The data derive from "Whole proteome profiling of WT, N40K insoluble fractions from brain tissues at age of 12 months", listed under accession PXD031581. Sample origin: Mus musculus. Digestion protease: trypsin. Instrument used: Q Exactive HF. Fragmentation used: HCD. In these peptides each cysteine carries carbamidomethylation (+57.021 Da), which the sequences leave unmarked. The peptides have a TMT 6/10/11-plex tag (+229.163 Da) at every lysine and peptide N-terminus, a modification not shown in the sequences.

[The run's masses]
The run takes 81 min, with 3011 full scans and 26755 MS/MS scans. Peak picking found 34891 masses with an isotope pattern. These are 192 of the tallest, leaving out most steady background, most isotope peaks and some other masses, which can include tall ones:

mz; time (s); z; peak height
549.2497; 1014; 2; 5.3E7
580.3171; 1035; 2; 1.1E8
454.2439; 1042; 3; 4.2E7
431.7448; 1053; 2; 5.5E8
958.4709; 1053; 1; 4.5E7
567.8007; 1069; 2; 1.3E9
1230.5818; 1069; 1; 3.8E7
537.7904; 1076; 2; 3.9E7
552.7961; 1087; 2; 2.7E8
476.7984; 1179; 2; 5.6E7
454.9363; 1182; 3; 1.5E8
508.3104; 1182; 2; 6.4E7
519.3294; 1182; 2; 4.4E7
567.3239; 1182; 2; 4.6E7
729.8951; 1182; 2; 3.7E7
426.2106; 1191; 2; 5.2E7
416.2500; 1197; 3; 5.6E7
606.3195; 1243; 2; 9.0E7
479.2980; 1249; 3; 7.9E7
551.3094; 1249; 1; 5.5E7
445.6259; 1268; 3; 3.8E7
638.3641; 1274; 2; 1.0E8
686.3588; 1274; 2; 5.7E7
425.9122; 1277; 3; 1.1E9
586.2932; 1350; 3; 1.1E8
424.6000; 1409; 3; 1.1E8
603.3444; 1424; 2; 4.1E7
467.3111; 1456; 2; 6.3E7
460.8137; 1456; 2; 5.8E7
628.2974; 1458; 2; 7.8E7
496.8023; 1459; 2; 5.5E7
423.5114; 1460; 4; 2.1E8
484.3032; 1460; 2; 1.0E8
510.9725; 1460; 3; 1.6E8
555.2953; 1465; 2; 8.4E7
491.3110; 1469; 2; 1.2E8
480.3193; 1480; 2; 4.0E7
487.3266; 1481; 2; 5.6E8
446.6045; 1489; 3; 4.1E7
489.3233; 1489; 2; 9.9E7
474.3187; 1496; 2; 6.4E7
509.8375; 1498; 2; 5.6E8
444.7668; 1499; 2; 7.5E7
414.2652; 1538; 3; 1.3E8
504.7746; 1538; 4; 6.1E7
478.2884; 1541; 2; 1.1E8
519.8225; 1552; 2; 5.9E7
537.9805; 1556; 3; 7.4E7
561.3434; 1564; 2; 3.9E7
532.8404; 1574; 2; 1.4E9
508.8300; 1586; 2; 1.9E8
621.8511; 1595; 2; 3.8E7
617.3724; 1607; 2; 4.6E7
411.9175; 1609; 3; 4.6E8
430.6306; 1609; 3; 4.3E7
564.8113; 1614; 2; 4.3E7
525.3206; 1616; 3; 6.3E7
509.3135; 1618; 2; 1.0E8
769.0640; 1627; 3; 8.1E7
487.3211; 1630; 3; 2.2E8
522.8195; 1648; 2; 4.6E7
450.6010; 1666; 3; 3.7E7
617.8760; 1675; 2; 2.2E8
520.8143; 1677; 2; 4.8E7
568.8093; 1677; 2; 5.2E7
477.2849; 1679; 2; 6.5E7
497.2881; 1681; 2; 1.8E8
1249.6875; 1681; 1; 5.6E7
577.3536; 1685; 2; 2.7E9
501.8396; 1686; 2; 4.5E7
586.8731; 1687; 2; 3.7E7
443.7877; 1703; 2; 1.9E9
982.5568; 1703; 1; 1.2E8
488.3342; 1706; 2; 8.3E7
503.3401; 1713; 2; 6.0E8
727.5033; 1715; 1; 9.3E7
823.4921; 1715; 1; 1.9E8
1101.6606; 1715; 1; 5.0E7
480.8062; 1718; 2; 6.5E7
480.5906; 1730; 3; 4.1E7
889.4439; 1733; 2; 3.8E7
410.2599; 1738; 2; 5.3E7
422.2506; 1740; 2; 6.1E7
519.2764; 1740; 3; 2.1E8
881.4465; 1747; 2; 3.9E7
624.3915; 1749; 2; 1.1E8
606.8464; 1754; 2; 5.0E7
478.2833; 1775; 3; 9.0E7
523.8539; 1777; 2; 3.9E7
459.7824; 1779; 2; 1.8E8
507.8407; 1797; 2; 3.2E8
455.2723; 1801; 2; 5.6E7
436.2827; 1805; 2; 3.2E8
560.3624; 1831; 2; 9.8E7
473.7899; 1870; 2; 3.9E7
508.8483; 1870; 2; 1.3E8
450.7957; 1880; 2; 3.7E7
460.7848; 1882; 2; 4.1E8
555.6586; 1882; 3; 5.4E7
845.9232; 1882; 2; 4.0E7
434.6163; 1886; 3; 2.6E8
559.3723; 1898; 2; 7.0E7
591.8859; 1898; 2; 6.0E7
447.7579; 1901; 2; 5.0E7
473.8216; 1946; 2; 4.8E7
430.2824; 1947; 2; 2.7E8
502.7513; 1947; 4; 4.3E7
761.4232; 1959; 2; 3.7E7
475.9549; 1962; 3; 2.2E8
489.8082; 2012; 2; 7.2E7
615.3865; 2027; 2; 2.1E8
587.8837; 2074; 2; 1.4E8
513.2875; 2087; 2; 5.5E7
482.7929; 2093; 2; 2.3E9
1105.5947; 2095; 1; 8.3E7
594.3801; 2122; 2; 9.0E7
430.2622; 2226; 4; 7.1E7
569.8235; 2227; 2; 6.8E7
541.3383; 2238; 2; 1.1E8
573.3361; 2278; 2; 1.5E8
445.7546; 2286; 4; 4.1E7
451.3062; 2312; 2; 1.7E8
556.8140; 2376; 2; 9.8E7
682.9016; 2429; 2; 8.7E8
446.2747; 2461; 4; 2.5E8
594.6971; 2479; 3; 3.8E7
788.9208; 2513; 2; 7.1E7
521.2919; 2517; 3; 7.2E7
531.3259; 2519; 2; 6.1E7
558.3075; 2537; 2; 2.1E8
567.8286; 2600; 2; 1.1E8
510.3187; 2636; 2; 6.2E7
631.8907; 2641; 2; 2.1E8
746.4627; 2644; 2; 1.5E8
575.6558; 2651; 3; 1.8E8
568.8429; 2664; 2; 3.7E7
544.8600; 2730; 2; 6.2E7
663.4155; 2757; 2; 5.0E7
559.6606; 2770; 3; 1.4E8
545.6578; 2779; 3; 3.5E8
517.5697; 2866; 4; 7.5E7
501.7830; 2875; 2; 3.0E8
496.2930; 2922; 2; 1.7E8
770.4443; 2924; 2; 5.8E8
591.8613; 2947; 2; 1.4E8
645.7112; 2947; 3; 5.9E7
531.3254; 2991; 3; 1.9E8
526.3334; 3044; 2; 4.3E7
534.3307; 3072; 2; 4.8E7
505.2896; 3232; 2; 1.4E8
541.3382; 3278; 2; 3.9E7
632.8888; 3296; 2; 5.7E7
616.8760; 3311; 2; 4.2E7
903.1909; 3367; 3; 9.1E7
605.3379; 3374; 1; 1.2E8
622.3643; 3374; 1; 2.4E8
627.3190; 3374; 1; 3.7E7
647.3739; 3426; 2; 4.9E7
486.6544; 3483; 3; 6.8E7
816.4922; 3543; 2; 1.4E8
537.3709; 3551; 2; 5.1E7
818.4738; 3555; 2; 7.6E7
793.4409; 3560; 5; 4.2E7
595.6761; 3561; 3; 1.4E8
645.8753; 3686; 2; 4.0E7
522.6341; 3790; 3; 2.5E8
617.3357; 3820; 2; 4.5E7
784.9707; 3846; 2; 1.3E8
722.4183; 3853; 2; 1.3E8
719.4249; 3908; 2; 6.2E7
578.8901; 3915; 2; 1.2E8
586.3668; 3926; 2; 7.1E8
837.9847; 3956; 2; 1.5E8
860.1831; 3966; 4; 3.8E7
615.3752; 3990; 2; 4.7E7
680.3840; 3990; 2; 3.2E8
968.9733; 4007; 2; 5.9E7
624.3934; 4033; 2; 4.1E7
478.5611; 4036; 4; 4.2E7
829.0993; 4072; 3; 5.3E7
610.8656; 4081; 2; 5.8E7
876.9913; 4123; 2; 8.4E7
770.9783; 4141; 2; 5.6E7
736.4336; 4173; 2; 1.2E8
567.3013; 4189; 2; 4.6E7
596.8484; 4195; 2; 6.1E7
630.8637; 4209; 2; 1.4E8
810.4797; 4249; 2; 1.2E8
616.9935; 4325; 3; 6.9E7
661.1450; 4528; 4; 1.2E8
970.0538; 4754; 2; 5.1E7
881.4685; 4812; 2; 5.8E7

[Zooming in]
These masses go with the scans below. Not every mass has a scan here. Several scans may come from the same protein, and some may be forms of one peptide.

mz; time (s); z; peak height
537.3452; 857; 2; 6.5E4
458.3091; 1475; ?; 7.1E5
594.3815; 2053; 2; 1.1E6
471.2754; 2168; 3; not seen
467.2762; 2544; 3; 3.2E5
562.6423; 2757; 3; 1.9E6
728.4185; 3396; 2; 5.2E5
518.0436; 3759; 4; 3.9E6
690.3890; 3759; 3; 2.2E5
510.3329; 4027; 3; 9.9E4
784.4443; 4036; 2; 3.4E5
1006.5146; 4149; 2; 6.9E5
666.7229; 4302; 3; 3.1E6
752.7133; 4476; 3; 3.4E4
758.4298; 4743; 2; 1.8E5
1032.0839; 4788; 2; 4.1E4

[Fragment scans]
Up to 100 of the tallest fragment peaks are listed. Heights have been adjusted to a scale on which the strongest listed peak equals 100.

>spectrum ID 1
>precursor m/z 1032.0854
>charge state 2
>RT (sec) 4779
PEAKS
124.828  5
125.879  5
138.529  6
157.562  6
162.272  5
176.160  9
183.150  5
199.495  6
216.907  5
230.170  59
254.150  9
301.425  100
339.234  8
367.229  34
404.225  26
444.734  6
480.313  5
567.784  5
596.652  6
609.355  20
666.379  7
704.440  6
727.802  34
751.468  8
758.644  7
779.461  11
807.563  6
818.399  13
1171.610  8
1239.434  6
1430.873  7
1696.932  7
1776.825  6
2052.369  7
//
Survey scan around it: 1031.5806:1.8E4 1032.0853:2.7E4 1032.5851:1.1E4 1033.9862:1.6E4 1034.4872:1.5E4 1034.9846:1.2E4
Best candidate: HLEGLLPVGVPTTDTQR as its M+1 isotope
ID confidence: 0.90
Protein: Sodium-coupled neutral amino acid transporter 3 (Slc38a3, Q9DCP2)
Ion assignments: 230.17: cleaved tag | 254.15: int. PVG | 339.23: a1 | 367.23: b1 | 404.23: y3 | 480.31: b2 | 609.36: b3 | 666.38: b4 | 751.47: a5 | 779.46: b5 | 818.40: y7

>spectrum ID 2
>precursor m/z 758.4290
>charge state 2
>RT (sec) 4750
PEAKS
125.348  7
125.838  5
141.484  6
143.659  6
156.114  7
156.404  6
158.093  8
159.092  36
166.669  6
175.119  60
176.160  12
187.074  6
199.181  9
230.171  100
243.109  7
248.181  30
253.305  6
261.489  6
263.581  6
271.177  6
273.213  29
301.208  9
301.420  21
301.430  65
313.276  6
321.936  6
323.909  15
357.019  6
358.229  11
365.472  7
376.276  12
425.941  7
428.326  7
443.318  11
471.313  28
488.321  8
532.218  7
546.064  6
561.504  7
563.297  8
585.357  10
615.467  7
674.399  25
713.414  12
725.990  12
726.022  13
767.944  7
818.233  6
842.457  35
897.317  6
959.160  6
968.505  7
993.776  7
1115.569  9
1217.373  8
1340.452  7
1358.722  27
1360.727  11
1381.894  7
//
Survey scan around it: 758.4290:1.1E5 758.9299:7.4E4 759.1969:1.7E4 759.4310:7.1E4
Best candidate: AGLNQEWSLIR
ID confidence: 0.99
Protein: Phosphorylase b kinase regulatory subunit alpha, liver isoform (Phka2, Q8BWJ3)
Ion assignments: 158.09: y1-NH3 | 159.09: immonium W | 175.12: y1 | 230.17: cleaved tag | 271.18: y2-NH3 | 273.21: a1 | 301.21: b1 | 358.23: b2 | 443.32: a3 | 471.31: b3 | 488.32: y4 | 585.36: b4 | 674.40: y5 | 713.41: b5 | 842.46: b6 | 1115.57: b8

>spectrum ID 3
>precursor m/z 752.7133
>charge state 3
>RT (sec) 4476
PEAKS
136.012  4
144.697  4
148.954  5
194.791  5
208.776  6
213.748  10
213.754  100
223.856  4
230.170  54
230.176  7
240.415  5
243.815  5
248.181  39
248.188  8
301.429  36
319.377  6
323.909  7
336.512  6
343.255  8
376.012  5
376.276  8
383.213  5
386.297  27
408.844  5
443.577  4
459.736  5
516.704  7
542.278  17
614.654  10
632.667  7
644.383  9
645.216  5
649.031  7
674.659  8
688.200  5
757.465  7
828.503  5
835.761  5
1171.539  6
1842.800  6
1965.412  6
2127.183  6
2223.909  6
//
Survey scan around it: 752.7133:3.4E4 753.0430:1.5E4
Best candidate: unknown

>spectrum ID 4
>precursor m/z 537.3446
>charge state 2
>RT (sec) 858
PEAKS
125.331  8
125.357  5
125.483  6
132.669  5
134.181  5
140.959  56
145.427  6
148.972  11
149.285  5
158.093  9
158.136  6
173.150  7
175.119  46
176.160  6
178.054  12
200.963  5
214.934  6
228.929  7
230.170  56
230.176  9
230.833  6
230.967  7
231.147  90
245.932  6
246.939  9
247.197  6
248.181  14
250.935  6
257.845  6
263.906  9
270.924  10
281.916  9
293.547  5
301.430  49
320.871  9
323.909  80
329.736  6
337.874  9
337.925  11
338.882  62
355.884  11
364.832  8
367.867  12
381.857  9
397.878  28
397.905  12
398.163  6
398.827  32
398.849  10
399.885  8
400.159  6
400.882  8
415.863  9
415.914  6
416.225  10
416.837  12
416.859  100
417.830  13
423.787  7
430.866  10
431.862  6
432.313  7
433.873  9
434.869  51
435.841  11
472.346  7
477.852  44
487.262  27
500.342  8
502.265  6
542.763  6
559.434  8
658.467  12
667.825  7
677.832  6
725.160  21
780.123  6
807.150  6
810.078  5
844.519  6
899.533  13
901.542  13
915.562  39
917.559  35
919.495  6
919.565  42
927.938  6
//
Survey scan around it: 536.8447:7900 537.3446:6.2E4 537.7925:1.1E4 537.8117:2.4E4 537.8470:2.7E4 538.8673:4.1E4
Best candidate: unknown

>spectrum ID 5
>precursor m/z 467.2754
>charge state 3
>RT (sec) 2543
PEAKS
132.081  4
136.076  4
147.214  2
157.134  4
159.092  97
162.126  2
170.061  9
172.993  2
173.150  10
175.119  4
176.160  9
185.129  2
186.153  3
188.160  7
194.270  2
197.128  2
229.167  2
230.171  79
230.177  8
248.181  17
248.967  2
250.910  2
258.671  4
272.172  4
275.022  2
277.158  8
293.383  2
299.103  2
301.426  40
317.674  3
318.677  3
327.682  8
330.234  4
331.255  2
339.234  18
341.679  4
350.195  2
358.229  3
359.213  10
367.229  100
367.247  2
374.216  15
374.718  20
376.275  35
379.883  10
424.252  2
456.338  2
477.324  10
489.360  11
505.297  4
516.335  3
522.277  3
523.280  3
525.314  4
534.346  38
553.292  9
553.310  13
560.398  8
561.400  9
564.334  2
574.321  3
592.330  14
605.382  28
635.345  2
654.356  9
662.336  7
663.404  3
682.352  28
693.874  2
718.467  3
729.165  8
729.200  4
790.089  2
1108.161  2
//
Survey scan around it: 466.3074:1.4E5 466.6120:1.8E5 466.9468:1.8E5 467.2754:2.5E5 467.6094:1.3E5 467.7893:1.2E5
Best candidate: HWELAGTK
ID confidence: 0.99
Protein: Pre-mRNA-splicing factor ATP-dependent RNA helicase PRP16 (Dhx38, Q80X98)
Ion assignments: 157.13: int. LA-CO | 159.09: immonium W | 185.13: int. LA | 230.17: cleaved tag | 258.67: y3-H2O++ | 277.16: b2++ | 339.23: a1 | 341.68: b3++ | 367.23: b1 | 376.28: y1 | 477.32: y2 | 516.34: y3-H2O | 525.31: a2 | 534.35: y3 | 553.31: b2 | 605.38: y4 | 654.36: a3 | 682.35: b3 | 718.47: y5

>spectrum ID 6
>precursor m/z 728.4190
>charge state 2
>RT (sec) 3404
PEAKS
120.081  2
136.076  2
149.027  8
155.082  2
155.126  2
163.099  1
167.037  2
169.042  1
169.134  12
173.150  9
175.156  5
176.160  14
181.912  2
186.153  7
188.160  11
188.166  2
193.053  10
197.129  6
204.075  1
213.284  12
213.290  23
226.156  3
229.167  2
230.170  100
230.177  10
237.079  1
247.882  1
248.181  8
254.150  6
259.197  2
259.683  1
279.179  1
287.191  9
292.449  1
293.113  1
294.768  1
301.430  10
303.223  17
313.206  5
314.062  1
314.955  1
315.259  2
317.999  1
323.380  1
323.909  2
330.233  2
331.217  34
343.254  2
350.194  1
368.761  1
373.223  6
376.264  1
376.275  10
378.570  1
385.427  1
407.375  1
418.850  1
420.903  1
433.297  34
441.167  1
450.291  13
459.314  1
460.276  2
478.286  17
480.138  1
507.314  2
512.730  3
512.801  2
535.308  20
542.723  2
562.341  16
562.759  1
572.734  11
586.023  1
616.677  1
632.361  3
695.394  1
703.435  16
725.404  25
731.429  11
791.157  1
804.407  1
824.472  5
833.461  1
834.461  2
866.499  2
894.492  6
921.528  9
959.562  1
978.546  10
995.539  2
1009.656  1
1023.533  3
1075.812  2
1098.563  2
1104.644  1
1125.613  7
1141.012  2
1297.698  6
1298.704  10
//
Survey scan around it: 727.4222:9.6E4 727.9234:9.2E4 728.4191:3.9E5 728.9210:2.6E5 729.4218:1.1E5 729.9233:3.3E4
Best candidate: TFGPVYEGK
ID confidence: 0.99
Protein: ATP-dependent RNA helicase DDX50 (Ddx50, Q99MJ9)
Ion assignments: 120.08: immonium F | 136.08: immonium Y | 230.17: cleaved tag | 254.15: int. GPV | 303.22: a1 | 331.22: b1 | 376.28: y1 | 433.30: y2 | 450.29: a2 | 460.28: b2-H2O | 478.29: b2 | 507.31: a3 | 535.31: b3 | 562.34: y3 | 632.36: b4 | 703.44: a5 | 725.40: y4 | 731.43: b5 | 824.47: y5 | 866.50: a6 | 894.49: b6 | 921.53: y6 | 978.55: y7 | 995.54: a7 | 1023.53: b7 | 1125.61: y8

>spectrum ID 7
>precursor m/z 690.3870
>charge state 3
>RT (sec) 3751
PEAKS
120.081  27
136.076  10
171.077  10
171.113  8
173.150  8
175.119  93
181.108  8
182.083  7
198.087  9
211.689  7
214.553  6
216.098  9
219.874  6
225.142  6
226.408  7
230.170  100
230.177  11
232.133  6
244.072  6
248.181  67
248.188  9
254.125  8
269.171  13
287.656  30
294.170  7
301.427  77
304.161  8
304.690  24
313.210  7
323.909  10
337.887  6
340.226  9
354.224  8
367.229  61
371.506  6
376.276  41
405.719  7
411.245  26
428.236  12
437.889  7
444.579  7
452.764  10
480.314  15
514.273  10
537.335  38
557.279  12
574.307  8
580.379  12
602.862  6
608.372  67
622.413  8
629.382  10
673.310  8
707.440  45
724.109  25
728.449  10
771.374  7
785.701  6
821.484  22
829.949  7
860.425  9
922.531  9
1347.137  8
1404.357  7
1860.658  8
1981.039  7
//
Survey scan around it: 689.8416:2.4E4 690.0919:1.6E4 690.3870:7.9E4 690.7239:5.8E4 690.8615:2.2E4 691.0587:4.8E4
Best candidate: HLGAVNTIVFVDENRR
ID confidence: 0.99
Protein: Pre-mRNA-processing factor 17 (Cdc40, Q9DC48)
Ion assignments: 120.08: immonium F | 171.11: int. LG | 175.12: y1 | 198.09: int. NT-H2O | 216.10: int. NT | 230.17: cleaved tag | 269.17: b3++ | 287.66: y4++ | 304.69: b4++ | 313.21: y2-H2O | 354.22: b5++ | 367.23: b1 | 411.25: b6++ | 428.24: y3-NH3 | 452.76: b7-H2O++ | 480.31: b2 | 537.34: b3 | 557.28: y4-NH3 | 574.31: y4 | 580.38: a4 | 608.37: b4 | 707.44: b5 | 771.37: y6-NH3 | 821.48: b6 | 922.53: b7

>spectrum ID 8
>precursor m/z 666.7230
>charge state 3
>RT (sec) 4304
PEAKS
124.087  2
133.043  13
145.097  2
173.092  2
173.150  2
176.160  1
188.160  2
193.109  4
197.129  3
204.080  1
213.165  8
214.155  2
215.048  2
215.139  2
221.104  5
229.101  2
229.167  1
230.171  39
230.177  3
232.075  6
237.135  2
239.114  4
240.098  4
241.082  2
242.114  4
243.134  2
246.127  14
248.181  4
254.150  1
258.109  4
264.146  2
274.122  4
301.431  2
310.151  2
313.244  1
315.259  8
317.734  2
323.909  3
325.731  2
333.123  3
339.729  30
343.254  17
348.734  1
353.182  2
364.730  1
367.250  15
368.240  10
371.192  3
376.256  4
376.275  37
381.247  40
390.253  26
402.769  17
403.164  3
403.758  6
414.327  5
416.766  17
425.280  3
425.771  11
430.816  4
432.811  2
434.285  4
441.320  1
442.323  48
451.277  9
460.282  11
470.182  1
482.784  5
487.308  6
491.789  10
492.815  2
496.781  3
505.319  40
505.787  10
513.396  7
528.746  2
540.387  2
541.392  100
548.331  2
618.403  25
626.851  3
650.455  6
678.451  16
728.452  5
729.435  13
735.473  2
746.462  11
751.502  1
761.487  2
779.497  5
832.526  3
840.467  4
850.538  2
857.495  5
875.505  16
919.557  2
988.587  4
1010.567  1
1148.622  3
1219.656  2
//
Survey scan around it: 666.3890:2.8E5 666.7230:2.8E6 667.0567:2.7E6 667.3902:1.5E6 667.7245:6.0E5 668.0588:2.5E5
Best candidate: IVVHTACIEQLEK
ID confidence: 0.99
Protein: Diacylglycerol kinase iota (Dgki, D3YWQ0)
Ion assignments: 133.04: immonium C(cam) | 145.10: int. TA-CO | 173.09: int. TA | 204.08: int. AC-CO | 215.14: int. IE-CO | 221.10: int. HT-H2O | 230.17: cleaved tag | 232.08: int. AC | 237.14: int. VH | 239.11: int. HT | 240.10: int. EQ-H2O | 243.13: int. IE | 246.13: int. CI-CO | 258.11: int. EQ | 274.12: int. CI | 310.15: int. HTA | 315.26: a1 | 333.12: int. TAC | 339.73: b4++ | 343.25: b1 | 353.18: int. IEQ-H2O | 364.73: y4-H2O++ | 371.19: int. IEQ | 376.28: y1 | 381.25: b5-H2O++ | 390.25: b5++ | 403.16: int. CIE | 414.33: a2 | 416.77: b6-H2O++ | 425.77: b6++ | 442.32: b2 | 470.18: int. HTAC | 487.31: y2-H2O | 496.78: b7-H2O++ | 505.32: y2 | 505.79: b7++ | 513.40: a3 | 541.39: b3 | 618.40: y3 | 626.85: b9++ | 650.46: a4 | 678.45: b4 | 728.45: y4-H2O | 729.44: y4-NH3 | 746.46: y4 | 751.50: a5 | 761.49: b5-H2O | 779.50: b5 | 832.53: b6-H2O | 850.54: b6 | 857.50: y5-H2O | 875.51: y5 | 988.59: y6 | 1010.57: b7 | 1148.62: y7 | 1219.66: y8

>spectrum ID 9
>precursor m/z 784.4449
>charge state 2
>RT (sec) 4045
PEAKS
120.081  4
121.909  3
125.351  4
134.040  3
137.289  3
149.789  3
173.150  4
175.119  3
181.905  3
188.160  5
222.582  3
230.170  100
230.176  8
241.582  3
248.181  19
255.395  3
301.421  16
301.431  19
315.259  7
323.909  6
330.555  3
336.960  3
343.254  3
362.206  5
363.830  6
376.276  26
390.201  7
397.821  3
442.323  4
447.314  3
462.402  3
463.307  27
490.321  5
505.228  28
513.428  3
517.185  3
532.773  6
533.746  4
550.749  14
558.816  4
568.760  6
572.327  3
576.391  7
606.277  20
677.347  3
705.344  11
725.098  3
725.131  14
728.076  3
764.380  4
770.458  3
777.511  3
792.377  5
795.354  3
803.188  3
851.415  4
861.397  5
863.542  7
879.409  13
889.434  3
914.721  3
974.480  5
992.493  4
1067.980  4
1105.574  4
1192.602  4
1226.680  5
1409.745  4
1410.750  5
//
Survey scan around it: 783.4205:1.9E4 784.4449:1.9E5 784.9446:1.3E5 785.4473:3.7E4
Best candidate: CDTVSSLISK
ID confidence: 0.99
Protein: Integrin beta-8 (Itgb8, Q0VBD0)
Ion assignments: 230.17: cleaved tag | 362.21: a1 | 376.28: y1 | 390.20: b1 | 463.31: y2 | 505.23: b2 | 576.39: y3 | 606.28: b3 | 677.35: a4 | 705.34: b4 | 764.38: a5 | 792.38: b5 | 851.42: a6 | 861.40: b6-H2O | 863.54: y6 | 879.41: b6 | 974.48: b7-H2O | 992.49: b7 | 1105.57: b8 | 1192.60: b9

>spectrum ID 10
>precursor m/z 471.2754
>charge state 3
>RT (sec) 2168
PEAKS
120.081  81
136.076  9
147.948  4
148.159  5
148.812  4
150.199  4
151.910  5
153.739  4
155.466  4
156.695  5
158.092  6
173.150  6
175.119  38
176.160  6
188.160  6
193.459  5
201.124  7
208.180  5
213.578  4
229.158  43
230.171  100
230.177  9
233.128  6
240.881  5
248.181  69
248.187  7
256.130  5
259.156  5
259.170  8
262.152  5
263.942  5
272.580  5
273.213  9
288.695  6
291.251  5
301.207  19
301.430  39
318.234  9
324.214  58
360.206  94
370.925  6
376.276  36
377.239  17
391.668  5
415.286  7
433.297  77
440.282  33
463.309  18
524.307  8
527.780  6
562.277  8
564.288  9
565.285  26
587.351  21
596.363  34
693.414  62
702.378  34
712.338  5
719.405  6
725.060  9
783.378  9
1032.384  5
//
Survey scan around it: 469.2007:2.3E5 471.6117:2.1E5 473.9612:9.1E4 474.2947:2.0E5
Best candidate: ARFDPYGK
ID confidence: 0.99
Protein: Cysteine-rich PDZ-binding protein (Cript, O70333)
Ion assignments: 120.08: immonium F | 136.08: immonium Y | 229.16: b2++ | 230.17: cleaved tag | 273.21: a1 | 301.21: b1 | 360.21: b4++ | 376.28: y1 | 415.29: y2-H2O | 433.30: y2 | 440.28: b2-NH3 | 587.35: b3-NH3 | 596.36: y3 | 693.41: y4 | 702.38: b4-NH3 | 719.41: b4

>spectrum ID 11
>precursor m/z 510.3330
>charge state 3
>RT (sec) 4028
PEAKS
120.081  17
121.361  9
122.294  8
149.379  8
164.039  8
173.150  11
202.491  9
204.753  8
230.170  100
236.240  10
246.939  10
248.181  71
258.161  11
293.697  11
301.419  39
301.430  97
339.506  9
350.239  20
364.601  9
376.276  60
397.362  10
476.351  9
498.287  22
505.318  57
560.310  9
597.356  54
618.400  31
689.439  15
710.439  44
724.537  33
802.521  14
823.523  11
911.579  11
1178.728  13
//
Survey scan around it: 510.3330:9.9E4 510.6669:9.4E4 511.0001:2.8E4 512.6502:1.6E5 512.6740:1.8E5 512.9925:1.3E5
Best candidate: ERVILALEK
ID confidence: 0.99
Protein: Janus kinase and microtubule-interacting protein 1 (Jakmip1, Q8BVL9)
Ion assignments: 230.17: cleaved tag | 258.16: b2++ | 376.28: y1 | 498.29: b2-NH3 | 505.32: y2 | 597.36: b3-NH3 | 618.40: y3 | 689.44: y4 | 710.44: b4-NH3 | 802.52: y5 | 823.52: b5-NH3 | 911.58: b6

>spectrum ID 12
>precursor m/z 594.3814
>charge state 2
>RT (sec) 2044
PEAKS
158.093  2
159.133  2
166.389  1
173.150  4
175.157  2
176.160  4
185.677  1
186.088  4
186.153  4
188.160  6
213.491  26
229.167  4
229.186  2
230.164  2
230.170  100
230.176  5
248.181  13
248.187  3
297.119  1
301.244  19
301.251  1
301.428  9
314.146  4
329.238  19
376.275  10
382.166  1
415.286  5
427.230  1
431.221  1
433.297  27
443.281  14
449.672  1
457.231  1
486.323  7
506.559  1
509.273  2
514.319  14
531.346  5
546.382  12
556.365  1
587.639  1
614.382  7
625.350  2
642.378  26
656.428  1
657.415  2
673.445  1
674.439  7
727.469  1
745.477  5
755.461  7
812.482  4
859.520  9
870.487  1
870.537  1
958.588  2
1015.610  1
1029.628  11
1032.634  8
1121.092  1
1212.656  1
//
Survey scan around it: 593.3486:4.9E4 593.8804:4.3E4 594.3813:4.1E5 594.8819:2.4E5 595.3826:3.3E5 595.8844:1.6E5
Best candidate: VNAQIGK
ID confidence: 0.99
Protein: Erythrocyte membrane protein band 4.1 like 4b (Epb41l4b, A2ALK6)
Ion assignments: 158.09: int. NA-CO | 186.09: int. NA | 230.17: cleaved tag | 301.24: a1 | 314.15: int. NAQ | 329.24: b1 | 376.28: y1 | 415.29: a2 | 427.23: int. NAQI | 433.30: y2 | 443.28: b2 | 486.32: a3 | 514.32: b3 | 546.38: y3 | 614.38: a4 | 625.35: b4-NH3 | 642.38: b4 | 656.43: y4-H2O | 657.42: y4-NH3 | 674.44: y4 | 727.47: a5 | 745.48: y5 | 755.46: b5 | 812.48: b6 | 859.52: y6

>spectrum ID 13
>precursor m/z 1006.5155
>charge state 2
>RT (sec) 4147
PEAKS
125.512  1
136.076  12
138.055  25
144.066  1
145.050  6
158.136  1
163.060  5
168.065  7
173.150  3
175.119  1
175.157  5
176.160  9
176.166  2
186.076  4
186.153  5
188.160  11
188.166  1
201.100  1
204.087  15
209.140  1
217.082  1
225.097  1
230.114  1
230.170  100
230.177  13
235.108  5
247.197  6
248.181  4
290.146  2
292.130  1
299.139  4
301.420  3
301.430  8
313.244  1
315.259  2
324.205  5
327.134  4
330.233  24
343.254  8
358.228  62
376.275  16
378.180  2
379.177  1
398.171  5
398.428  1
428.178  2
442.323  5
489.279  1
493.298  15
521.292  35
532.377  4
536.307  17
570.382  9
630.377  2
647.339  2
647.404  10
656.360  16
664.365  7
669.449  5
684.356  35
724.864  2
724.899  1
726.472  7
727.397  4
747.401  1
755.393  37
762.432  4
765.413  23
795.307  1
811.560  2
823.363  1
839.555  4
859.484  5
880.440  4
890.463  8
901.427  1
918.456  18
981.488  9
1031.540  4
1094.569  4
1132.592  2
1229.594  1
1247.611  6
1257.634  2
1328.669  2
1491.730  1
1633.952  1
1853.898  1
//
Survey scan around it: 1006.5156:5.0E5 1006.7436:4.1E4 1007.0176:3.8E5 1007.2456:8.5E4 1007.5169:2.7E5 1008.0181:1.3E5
Best candidate: QYYAYLTDTQCK
ID confidence: 0.99
Protein: Phosphatidylserine synthase 1 (Ptdss1, Q99LH2)
Ion assignments: 136.08: immonium Y | 217.08: int. TD | 230.11: int. TQ | 230.17: cleaved tag | 235.11: int. YA | 299.14: int. YY-CO | 327.13: int. YY | 330.23: a1 | 358.23: b1 | 376.28: y1 | 398.17: int. YYA | 493.30: a2 | 521.29: b2 | 536.31: y2 | 647.34: y3-NH3 | 656.36: a3 | 664.37: y3 | 684.36: b3 | 727.40: a4 | 747.40: y4-H2O | 755.39: b4 | 765.41: y4 | 880.44: y5 | 890.46: a5 | 901.43: b5-NH3 | 918.46: b5 | 981.49: y6 | 1031.54: b6 | 1094.57: y7 | 1132.59: b7 | 1229.59: b8-H2O | 1247.61: b8 | 1257.63: y8 | 1328.67: y9 | 1491.73: y10

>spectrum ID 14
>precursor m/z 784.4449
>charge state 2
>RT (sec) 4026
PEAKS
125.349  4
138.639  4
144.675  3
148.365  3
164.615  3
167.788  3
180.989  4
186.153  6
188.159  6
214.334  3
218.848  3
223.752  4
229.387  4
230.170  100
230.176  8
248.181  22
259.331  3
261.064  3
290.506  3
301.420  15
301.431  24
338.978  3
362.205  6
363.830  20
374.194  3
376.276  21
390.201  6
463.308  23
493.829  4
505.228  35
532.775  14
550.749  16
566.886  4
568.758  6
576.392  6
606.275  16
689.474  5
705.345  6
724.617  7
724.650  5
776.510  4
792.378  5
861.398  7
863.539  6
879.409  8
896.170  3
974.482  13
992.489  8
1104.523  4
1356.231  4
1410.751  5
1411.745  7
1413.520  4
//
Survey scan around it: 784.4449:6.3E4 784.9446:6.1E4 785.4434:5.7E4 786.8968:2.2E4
Same precursor as scan 9 and at about the same time. The peaks in common include scan 9's b4, b5, b6, b7, y1, y2, y3 and y6.
Best candidate: CDTVSSLISK
ID confidence: 0.99
Protein: Integrin beta-8 (Itgb8, Q0VBD0)
Ion assignments: 230.17: cleaved tag | 362.21: a1 | 376.28: y1 | 390.20: b1 | 463.31: y2 | 505.23: b2 | 576.39: y3 | 606.28: b3 | 689.47: y4 | 705.35: b4 | 776.51: y5 | 792.38: b5 | 861.40: b6-H2O | 863.54: y6 | 879.41: b6 | 974.48: b7-H2O | 992.49: b7

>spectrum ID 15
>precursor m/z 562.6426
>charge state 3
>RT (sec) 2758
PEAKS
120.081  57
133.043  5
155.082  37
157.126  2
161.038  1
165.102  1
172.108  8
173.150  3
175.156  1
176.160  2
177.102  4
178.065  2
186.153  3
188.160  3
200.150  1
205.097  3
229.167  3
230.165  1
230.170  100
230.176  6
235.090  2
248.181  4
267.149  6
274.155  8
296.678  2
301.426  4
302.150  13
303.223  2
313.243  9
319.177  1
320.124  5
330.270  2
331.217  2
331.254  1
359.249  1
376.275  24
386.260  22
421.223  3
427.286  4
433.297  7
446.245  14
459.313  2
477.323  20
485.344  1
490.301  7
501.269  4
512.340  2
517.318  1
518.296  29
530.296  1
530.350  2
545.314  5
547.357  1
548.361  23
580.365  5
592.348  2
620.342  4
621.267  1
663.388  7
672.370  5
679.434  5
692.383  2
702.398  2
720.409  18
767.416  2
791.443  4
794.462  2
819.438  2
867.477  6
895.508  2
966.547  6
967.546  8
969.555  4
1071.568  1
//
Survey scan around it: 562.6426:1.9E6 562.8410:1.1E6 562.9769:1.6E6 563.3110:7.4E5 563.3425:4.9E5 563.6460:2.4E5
Best candidate: unassigned

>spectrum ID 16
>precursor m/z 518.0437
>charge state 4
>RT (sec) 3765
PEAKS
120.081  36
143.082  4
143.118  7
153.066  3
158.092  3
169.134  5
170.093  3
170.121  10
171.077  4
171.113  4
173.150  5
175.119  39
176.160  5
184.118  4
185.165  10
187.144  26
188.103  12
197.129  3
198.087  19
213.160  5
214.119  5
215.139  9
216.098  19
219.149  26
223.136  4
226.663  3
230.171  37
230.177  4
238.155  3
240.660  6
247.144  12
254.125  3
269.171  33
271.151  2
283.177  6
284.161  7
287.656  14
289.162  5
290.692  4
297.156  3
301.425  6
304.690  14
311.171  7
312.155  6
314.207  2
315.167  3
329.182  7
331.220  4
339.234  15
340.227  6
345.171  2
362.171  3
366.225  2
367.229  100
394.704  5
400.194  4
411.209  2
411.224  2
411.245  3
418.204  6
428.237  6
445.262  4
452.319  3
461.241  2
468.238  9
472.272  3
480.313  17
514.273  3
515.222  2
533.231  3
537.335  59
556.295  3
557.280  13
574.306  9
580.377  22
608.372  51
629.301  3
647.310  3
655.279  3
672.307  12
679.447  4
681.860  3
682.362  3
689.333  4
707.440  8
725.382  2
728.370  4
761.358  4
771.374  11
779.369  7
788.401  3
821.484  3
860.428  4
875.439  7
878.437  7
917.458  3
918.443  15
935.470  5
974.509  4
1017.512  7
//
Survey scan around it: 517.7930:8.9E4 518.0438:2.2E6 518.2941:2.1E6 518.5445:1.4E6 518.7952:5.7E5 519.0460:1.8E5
Same neutral mass as scan 7, in a different charge state and at about the same time. Shared peaks include that scan's b4, b4++, b5, b6, b6++, y1, y4 and y4++.
Best candidate: HLGAVNTIVFVDENRR
ID confidence: 0.99
Protein: Pre-mRNA-processing factor 17 (Cdc40, Q9DC48)
Ion assignments: 120.08: immonium F | 143.12: int. LG-CO | 158.09: y1-NH3 | 171.11: int. LG | 175.12: y1 | 184.12: b1++ | 185.17: int. IV-CO | 187.14: int. TI-CO | 188.10: int. NT-CO | 197.13: int. TI-H2O | 198.09: int. NT-H2O | 213.16: int. IV | 214.12: int. VN | 215.14: int. TI | 216.10: int. NT | 219.15: int. VF-CO | 223.14: y3++ | 230.17: cleaved tag | 240.66: b2++ | 247.14: int. VF | 269.17: b3++ | 271.15: int. NR | 287.66: y4++ | 297.16: int. VNT-H2O | 304.69: b4++ | 311.17: int. NTI-H2O | 314.21: int. TIV | 315.17: int. VNT | 329.18: int. NTI | 331.22: y2 | 339.23: a1 | 345.17: y5++ | 362.17: int. FVD | 367.23: b1 | 394.70: y6++ | 400.19: int. ENR | 411.25: b6++ | 428.24: y3-NH3 | 445.26: y3 | 452.32: a2 | 461.24: int. VFVD | 468.24: y7++ | 480.31: b2 | 515.22: int. DENR | 537.34: b3 | 556.30: y4-H2O | 557.28: y4-NH3 | 574.31: y4 | 580.38: a4 | 608.37: b4 | 672.31: y5-NH3 | 679.45: a5 | 681.86: y11++ | 682.36: y11++ isotope | 689.33: y5 | 707.44: b5 | 771.37: y6-NH3 | 788.40: y6 | 821.48: b6 | 917.46: y7-H2O | 918.44: y7-NH3 | 935.47: y7 | 1017.51: y8-NH3

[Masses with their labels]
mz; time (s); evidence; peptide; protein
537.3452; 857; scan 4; unassigned; -
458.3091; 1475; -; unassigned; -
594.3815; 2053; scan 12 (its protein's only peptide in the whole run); VNAQIGK; Epb41l4b (rests on one peptide)
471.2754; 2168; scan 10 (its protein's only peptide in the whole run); ARFDPYGK; Cript (rests on one peptide)
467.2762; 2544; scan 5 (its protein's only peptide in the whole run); HWELAGTK; Dhx38 (rests on one peptide)
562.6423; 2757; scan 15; unassigned; -
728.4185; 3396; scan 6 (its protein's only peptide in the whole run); TFGPVYEGK; Ddx50 (rests on one peptide)
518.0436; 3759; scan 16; HLGAVNTIVFVDENRR; Cdc40
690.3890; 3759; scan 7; HLGAVNTIVFVDENRR; Cdc40
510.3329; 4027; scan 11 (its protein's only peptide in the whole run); ERVILALEK; Jakmip1 (rests on one peptide)
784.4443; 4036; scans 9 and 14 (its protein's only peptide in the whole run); CDTVSSLISK; Itgb8 (rests on one peptide)
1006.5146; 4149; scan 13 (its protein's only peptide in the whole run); QYYAYLTDTQCK; Ptdss1 (rests on one peptide)
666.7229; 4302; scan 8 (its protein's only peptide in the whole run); IVVHTACIEQLEK; Dgki (rests on one peptide)
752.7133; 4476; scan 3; unassigned; -
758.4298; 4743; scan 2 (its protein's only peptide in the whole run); AGLNQEWSLIR; Phka2 (rests on one peptide)
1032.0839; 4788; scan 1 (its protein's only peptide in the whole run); HLEGLLPVGVPTTDTQR as its M+1 isotope; Slc38a3 (rests on one peptide)